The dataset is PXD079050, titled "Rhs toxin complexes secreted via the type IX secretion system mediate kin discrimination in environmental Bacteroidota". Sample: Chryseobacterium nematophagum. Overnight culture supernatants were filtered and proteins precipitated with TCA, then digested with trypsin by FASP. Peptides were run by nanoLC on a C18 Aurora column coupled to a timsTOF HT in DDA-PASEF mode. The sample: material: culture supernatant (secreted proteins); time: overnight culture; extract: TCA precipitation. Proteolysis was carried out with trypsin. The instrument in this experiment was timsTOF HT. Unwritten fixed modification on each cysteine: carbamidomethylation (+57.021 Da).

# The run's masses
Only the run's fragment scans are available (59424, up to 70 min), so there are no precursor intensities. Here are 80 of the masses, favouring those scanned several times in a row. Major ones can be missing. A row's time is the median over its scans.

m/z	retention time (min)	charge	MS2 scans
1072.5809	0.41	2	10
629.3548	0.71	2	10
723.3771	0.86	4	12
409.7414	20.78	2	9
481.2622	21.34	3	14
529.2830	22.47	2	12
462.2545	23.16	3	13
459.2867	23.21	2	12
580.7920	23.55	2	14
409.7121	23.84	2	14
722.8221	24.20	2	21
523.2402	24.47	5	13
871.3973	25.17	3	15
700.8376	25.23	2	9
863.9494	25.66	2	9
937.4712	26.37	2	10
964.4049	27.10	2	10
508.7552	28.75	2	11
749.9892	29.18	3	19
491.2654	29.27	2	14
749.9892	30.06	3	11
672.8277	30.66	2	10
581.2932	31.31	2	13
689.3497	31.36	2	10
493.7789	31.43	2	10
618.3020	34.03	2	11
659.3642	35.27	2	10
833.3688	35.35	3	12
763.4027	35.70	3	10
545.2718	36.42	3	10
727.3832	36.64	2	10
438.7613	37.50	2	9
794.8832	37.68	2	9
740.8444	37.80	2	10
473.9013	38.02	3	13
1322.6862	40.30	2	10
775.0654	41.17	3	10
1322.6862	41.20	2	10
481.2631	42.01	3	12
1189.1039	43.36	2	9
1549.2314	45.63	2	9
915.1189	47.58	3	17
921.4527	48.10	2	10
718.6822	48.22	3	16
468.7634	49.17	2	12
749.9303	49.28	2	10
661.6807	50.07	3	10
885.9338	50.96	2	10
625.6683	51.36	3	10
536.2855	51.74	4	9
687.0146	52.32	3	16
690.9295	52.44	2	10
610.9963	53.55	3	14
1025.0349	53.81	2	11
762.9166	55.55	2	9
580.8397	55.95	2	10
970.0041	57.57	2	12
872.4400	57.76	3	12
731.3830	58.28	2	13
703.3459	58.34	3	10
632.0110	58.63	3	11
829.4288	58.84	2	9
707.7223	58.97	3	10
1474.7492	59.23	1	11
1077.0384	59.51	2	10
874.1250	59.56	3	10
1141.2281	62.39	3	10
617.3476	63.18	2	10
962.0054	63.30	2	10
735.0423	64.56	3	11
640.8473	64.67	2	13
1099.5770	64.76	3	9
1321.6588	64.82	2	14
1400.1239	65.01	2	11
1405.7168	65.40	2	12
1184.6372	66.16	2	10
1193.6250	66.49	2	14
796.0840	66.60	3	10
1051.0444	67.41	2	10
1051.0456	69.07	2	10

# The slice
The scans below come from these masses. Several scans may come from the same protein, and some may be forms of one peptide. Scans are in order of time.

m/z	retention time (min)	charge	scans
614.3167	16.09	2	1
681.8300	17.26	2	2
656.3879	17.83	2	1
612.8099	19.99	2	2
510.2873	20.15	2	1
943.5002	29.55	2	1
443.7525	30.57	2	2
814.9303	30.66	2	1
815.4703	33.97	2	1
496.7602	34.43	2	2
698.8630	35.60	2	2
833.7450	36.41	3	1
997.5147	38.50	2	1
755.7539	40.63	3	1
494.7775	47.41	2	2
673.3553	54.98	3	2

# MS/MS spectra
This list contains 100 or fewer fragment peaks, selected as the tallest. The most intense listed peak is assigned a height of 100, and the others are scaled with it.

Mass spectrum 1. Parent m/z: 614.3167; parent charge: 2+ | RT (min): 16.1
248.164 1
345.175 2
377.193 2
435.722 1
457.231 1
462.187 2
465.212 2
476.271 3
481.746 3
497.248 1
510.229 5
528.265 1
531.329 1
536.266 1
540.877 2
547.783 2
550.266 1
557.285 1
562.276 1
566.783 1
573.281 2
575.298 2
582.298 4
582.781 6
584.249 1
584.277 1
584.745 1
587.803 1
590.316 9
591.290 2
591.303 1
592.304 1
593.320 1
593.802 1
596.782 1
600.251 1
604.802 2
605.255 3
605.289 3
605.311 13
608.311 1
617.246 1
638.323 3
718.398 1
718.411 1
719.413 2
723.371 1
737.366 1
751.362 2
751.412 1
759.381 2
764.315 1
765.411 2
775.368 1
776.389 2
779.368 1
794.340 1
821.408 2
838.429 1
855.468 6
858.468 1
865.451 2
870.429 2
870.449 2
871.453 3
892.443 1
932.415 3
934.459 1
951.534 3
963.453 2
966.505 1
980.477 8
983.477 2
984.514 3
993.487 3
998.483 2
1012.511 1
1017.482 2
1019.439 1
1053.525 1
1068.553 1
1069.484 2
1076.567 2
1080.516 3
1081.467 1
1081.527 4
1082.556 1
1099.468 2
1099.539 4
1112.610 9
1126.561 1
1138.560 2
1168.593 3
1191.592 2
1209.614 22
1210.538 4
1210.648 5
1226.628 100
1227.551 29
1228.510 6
Fragment annotation: -
Suggested sequence: not identified

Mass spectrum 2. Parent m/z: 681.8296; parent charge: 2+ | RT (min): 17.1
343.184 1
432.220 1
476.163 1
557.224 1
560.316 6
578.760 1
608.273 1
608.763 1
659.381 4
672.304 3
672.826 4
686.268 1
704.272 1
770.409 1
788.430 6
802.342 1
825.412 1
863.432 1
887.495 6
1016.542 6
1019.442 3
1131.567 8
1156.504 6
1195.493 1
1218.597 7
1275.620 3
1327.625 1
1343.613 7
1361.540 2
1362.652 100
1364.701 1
Fragment annotation:
432.220	y3
476.163	b5
557.224	b6-H2O
560.316	y4
659.381	y5
672.826	precursor-H2O²⁺
686.268	b7-H2O
704.272	b7
770.409	y6-H2O
788.430	y6
887.495	y7
1016.542	y8
1131.567	y9
1218.597	y10
1275.620	y11
1362.652	precursor
Suggested sequence: SGSDEVQ[+0.9840]VKQER
Confidence: 99%
Close rivals: none close

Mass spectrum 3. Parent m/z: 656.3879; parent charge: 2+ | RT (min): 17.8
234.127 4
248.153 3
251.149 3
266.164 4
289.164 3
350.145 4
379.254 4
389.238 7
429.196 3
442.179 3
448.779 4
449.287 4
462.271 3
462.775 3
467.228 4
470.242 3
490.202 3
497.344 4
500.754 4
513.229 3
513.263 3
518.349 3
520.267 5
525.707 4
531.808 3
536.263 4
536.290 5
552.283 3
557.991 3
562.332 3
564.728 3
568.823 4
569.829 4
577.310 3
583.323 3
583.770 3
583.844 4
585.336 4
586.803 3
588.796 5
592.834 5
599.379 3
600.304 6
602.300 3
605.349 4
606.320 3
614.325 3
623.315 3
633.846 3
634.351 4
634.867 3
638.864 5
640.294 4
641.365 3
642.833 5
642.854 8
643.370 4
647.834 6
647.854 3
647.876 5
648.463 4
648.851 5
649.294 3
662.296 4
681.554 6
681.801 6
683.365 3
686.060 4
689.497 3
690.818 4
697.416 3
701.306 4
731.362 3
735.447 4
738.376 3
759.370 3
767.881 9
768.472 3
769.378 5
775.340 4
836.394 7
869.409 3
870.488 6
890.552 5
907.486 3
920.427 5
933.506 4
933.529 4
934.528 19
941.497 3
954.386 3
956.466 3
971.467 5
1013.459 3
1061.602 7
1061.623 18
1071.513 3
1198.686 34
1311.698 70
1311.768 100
Fragment annotation:
251.149	b2
389.238	y3
462.271	b8²⁺
462.775	b8²⁺ 13C
577.310	b5-H2O
583.323	b10²⁺
647.876	precursor-NH3²⁺
933.529	y8
1061.623	y9
1198.686	y10
1311.768	precursor
Suggested sequence: IHKTDSIKLEK
Confidence: 90%
Close rivals: none close

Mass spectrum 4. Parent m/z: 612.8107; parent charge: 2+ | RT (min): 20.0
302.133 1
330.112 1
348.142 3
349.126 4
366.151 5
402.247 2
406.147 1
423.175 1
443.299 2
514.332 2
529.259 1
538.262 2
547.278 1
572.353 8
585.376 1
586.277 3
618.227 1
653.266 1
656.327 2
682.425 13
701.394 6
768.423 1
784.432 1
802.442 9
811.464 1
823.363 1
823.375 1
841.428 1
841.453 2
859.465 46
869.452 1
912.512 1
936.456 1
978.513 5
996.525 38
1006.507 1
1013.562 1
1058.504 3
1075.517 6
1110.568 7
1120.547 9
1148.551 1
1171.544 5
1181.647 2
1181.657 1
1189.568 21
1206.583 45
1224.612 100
Fragment annotation:
348.142	b3-H2O
349.126	b3-NH3
366.151	b3
402.247	y3
406.147	b4-NH3
423.175	b4
547.278	y10-NH3²⁺
572.353	y5
653.266	b6
701.394	y6
784.432	y7-H2O
802.442	y7
823.375	b8
841.453	y8-H2O
859.465	y8
936.456	b9
978.513	y9-H2O
996.525	y9
1110.568	y10
1224.612	precursor
Suggested sequence: NNHGTEGLINR
Confidence: 99%
Close rivals: none close

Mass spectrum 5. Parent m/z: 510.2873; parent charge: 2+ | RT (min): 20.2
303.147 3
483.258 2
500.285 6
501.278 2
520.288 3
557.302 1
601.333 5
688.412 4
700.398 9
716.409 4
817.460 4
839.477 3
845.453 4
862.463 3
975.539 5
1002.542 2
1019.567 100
Fragment annotation:
303.147	b2-NH3
483.258	y4-NH3
500.285	y4
501.278	precursor-H2O²⁺
520.288	b4
601.333	y5
688.412	a6
700.398	y6
716.409	b6
817.460	a7
839.477	y7-NH3
845.453	b7
1019.567	precursor
Suggested sequence: YRVTPVER
Confidence: 99%
Close rivals: none close

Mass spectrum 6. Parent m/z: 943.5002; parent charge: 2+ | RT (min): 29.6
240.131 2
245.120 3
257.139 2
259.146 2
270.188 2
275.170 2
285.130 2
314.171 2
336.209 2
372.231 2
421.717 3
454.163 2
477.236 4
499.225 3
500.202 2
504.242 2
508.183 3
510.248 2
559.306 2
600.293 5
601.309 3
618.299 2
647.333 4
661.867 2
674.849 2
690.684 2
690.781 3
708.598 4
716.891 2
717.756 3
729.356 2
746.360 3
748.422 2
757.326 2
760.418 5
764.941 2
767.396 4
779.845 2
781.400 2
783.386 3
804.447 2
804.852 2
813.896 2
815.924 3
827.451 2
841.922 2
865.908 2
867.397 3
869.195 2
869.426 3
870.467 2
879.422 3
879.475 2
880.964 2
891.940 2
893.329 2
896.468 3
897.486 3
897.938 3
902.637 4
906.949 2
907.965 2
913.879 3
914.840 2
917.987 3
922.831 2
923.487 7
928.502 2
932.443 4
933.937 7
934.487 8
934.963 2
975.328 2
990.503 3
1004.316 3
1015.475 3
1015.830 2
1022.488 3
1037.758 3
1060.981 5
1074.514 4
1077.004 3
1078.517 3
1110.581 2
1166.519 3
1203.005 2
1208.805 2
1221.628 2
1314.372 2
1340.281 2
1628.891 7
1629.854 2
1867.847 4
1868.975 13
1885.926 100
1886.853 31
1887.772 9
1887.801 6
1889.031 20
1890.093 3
Fragment annotation:
240.131	b2-H2O
275.170	y2
559.306	b5
647.333	y6
760.418	y7
783.386	b7
870.467	y16-NH3²⁺
896.468	b8
934.487	precursor-H2O²⁺
990.503	y9
1221.628	b11-H2O
Suggested sequence: EKITSSHLTELGLSDQK
Confidence: 90%
Close rivals: none close

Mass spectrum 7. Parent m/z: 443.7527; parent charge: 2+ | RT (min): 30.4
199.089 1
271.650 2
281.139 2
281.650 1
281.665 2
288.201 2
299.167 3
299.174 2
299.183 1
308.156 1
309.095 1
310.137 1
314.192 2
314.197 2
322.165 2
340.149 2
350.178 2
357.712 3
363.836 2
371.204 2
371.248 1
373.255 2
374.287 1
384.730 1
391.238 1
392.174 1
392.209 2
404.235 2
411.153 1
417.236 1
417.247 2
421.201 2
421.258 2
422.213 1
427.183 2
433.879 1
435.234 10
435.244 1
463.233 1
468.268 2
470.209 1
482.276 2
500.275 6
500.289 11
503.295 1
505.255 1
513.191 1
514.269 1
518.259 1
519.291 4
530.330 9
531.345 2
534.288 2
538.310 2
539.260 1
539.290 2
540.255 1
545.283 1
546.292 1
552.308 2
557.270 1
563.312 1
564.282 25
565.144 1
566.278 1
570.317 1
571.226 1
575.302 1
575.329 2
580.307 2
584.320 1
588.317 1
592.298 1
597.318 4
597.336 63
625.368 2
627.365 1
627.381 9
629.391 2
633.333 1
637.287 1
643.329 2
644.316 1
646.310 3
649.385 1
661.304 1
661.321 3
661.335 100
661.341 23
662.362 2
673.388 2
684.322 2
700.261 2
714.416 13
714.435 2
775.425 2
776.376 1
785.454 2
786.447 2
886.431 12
Fragment annotation: -
Suggested sequence: no confident match

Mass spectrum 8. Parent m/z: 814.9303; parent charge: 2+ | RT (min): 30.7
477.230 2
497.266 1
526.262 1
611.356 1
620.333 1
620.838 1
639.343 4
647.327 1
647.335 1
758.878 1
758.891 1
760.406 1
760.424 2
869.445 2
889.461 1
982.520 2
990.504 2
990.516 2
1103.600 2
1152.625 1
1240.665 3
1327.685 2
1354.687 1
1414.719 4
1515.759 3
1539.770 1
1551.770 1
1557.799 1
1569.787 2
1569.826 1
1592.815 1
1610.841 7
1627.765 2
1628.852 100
Relative to scan 6, this peptide measures about 257.14 Da lighter. Recurring here: scan 6's y6, y7 and y9. Moved by the same mass: that scan's b8 to 639.343 (b6 here).
Fragment annotation:
477.230	y4
526.262	b5
611.356	a6
620.333	b12²⁺
620.838	y11²⁺
639.343	b6
647.335	y6
760.424	y7
869.445	b8
889.461	y8
982.520	b9
990.516	y9
1103.600	y10
1152.625	b11
1240.665	y11
1327.685	y12
1354.687	b13
1414.719	y13
1515.759	y14
1628.852	precursor
Suggested sequence: ITSSHLTELGLSDQK
Confidence: 99%
Close rivals: none close

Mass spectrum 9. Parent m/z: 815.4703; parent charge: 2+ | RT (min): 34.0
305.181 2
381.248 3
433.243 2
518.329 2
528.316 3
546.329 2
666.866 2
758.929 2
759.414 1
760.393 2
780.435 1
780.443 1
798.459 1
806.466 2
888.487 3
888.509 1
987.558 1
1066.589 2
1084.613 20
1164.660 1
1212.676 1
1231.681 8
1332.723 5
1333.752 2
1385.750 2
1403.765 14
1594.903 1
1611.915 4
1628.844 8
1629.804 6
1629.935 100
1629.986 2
Fragment annotation:
305.181	y3
381.248	b4-H2O
433.243	int(IATF)
528.316	b5-H2O
546.329	b5
666.866	y12²⁺
758.929	y14²⁺
760.393	y7
806.466	precursor-H2O²⁺
888.487	y8
987.558	y9
1066.589	y10-H2O
1084.613	y10
1212.676	b11
1231.681	y11
1332.723	y12
1385.750	y13-H2O
1403.765	y13
1629.935	precursor
Suggested sequence: LIATFPVKNNNITGK
Confidence: 99%
Close rivals: none close

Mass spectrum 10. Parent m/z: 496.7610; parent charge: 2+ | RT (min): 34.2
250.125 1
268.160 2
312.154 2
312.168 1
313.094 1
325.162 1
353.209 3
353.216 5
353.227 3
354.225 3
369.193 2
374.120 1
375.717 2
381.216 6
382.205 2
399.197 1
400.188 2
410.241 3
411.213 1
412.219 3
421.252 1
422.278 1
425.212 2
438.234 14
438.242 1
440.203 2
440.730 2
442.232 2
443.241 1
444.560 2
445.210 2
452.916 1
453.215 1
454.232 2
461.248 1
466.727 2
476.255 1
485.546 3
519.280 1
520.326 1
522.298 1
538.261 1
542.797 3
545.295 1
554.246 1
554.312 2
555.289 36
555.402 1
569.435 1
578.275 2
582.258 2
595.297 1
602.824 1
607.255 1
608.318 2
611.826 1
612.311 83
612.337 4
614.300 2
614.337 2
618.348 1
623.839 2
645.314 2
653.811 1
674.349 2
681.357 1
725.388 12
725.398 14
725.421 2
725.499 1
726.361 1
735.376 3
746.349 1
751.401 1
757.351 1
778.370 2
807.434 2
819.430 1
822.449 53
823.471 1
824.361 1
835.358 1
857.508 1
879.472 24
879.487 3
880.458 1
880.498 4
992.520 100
Fragment annotation: -
Suggested sequence: no reliable match

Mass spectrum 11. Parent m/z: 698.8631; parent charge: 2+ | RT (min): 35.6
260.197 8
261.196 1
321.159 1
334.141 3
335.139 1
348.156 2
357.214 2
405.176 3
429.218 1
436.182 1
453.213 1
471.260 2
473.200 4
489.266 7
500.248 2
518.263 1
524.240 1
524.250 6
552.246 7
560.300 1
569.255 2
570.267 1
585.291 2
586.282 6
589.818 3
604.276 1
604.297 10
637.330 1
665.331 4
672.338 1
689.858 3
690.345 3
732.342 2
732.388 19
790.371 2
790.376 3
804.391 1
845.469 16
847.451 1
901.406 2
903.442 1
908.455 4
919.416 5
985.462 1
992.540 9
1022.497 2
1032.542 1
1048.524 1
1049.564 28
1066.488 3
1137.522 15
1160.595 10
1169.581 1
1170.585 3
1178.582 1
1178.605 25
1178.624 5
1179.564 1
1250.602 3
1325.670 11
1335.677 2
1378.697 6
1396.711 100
Fragment annotation:
260.197	y2
334.141	int(FEG)
348.156	b3
357.214	y3-H2O
405.176	b4
471.260	y4-H2O
473.200	int(KDND)
489.266	y4
524.250	a5
552.246	b5
586.282	y5-H2O
604.297	y5
637.330	a6
665.331	b6
689.858	precursor-H2O²⁺
690.345	precursor-NH3²⁺
732.388	y6
845.469	y7
908.455	b8
992.540	y8
1022.497	b9
1032.542	y9-NH3
1049.564	y9
1137.522	b10
1160.595	y10-H2O
1178.605	y10
1250.602	b11
1325.670	y11
1396.711	precursor
Suggested sequence: AFEGFIKDNDLK
Confidence: 99%
Close rivals: none close

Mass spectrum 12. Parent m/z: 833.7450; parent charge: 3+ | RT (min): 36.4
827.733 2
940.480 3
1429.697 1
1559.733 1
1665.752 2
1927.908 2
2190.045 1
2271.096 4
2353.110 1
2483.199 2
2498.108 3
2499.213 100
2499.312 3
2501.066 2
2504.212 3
Fragment annotation:
827.733	precursor-H2O³⁺
940.480	y8
1559.733	b13
1927.908	b17
2190.045	b19
2271.096	y19
2353.110	b20
2499.213	precursor
Suggested sequence: EVTLEDRLDKACEPGVDYVYK
Confidence: 90%
Close rivals: none close

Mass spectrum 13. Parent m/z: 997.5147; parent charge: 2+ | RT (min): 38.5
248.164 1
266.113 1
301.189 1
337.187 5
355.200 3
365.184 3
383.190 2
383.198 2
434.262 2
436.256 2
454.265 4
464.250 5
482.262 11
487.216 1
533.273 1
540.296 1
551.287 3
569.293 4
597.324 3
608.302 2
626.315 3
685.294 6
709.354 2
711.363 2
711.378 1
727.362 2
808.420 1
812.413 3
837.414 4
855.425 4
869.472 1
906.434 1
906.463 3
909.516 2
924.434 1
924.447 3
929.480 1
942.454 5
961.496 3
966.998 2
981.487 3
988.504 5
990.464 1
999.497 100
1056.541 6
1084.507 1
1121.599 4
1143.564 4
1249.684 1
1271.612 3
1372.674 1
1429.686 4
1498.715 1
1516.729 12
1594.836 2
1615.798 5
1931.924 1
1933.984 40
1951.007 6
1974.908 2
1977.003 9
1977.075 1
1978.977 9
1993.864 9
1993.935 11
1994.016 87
Fragment annotation: -
Suggested sequence: unidentified

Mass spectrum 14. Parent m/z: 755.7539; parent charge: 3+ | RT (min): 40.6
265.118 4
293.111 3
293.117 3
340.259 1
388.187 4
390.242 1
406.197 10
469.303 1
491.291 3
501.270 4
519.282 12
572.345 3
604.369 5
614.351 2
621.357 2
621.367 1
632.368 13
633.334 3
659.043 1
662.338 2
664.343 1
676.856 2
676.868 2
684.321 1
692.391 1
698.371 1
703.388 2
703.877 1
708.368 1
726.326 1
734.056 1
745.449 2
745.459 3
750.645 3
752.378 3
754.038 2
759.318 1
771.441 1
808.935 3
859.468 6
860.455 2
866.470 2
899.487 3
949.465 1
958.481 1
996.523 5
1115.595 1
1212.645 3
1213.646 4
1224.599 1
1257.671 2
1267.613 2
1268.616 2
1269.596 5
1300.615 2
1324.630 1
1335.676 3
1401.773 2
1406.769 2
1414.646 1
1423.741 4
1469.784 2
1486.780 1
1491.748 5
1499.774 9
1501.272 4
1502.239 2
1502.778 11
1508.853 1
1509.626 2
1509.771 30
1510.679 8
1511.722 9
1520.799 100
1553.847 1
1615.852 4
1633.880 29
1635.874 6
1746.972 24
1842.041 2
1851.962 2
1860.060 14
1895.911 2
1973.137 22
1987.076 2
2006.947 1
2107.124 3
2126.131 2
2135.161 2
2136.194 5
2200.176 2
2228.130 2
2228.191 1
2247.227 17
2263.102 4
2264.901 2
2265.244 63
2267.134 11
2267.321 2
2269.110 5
Against scan 4, this peptide measures about 1040.63 Da heavier. Shared peaks include scan 4's y5, y8 and y9. Shifted by that mass: scan 4's b3 to 1406.769 (b12 here).
Fragment annotation:
265.118	a2
293.111	b2
340.259	int(LLL)
388.187	b3-H2O
390.242	int(YLL)
406.197	b3
501.270	b4-H2O
519.282	b4
572.345	y5
604.369	a5
614.351	b5-H2O
632.368	b5
662.338	int(PAKNNH)
676.856	y12²⁺
745.449	b6
752.378	y14-NH3²⁺
808.935	y15-NH3²⁺
859.468	y8
996.523	y9
1224.599	y11
1335.676	y12-NH3
1406.769	b12
1423.741	y13
1502.778	y14-H2O
1520.799	y14
1615.852	y15-H2O
1633.880	y15
1746.972	y16
1842.041	y17-H2O
1860.060	y17
1973.137	y18
2136.194	y19
2265.244	precursor
Suggested sequence: EYLLLIPAKNNHGTEGLINR
Confidence: 99%
Close rivals: none close

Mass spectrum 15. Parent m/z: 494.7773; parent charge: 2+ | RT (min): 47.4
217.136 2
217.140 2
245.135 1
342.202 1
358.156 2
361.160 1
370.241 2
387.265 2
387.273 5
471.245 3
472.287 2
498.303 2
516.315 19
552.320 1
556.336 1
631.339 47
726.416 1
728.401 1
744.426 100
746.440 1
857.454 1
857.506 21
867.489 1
Fragment annotation:
217.136	a2
245.135	b2
342.202	int(LLD)
370.241	y3-NH3
387.273	y3
471.245	int(LLDE)
498.303	y4-H2O
516.315	y4
631.339	y5
726.416	y6-H2O
744.426	y6
857.506	y7
Suggested sequence: MLLDELVR
Confidence: 99%
Close rivals: none close

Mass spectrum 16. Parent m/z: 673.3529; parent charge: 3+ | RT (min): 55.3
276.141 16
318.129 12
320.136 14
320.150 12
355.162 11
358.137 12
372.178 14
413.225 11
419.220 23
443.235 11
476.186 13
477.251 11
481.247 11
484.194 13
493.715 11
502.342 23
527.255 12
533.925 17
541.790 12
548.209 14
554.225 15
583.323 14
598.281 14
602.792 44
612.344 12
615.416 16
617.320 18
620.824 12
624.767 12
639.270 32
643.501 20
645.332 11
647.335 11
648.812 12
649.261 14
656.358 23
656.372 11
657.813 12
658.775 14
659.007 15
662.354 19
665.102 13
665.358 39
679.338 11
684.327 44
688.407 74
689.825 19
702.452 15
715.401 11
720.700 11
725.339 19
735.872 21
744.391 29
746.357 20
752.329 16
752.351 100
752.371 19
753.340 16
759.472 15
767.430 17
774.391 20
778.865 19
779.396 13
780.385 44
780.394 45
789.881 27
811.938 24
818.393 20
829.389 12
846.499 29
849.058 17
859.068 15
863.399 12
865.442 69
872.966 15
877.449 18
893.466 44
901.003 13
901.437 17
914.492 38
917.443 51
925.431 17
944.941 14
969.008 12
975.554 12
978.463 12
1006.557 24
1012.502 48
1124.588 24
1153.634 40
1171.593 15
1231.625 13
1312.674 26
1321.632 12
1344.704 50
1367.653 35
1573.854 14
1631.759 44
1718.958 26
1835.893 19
Fragment annotation:
320.136	b5²⁺
358.137	int(DNQ)
639.270	b5
665.358	y5
752.351	b6
780.385	y6
789.881	b13-NH3²⁺
865.442	b7
872.966	y14²⁺
893.466	y7
1006.557	y8
1012.502	b8
1153.634	y9
Suggested sequence: CLNHNILFLIDNQLYK
Confidence: 99%
Close rivals: none close

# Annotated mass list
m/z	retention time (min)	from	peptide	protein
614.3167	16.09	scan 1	not assigned	-
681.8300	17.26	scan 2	SGSDEVQ[+0.9840]VKQER	C3 of Bos taurus, a contaminant
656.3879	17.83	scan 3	IHKTDSIKLEK	Uncharacterized protein (A0A3M7LCL7)
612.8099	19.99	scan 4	NNHGTEGLINR	Uncharacterized protein (A0A3M7LCL7)
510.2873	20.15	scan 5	YRVTPVER	Uncharacterized protein (A0A3M7LCL7)
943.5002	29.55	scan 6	EKITSSHLTELGLSDQK	Uncharacterized protein (A0A3M7L745)
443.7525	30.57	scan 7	not assigned	-
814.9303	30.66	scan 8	ITSSHLTELGLSDQK	Uncharacterized protein (A0A3M7L745)
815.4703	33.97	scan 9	LIATFPVKNNNITGK	Uncharacterized protein (A0A3M7L745)
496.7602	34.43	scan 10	not assigned	-
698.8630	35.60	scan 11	AFEGFIKDNDLK	Uncharacterized protein (A0A3M7L745)
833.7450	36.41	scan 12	EVTLEDRLDKACEPGVDYVYK	C3 of Bos taurus, a contaminant
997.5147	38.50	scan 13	not assigned	-
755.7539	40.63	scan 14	EYLLLIPAKNNHGTEGLINR	Uncharacterized protein (A0A3M7LCL7)
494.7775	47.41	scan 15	MLLDELVR	N-acetyltransferase (A0A3M7TGI0)
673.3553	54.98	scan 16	CLNHNILFLIDNQLYK	Uncharacterized protein (A0A3M7LCL7)

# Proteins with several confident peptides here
- Scans 2 and 12: 2 peptides of Complement C3 (C3, Q2UVX4, Bos taurus), a common contaminant. These scans cover residues 1524-1544 and 1569-1580 of its 1661 residues.
- Scans 3, 4, 5, 14 and 16: 5 peptides of Uncharacterized protein (D1632_10245, A0A3M7LCL7). These scans cover residues 13-23, 31-58 and 81-96 of its 102 residues.
- Scans 6, 8, 9 and 11: 4 peptides of Uncharacterized protein (D1632_13190, A0A3M7L745). These scans cover residues 49-75 and 85-101 of its 342 residues.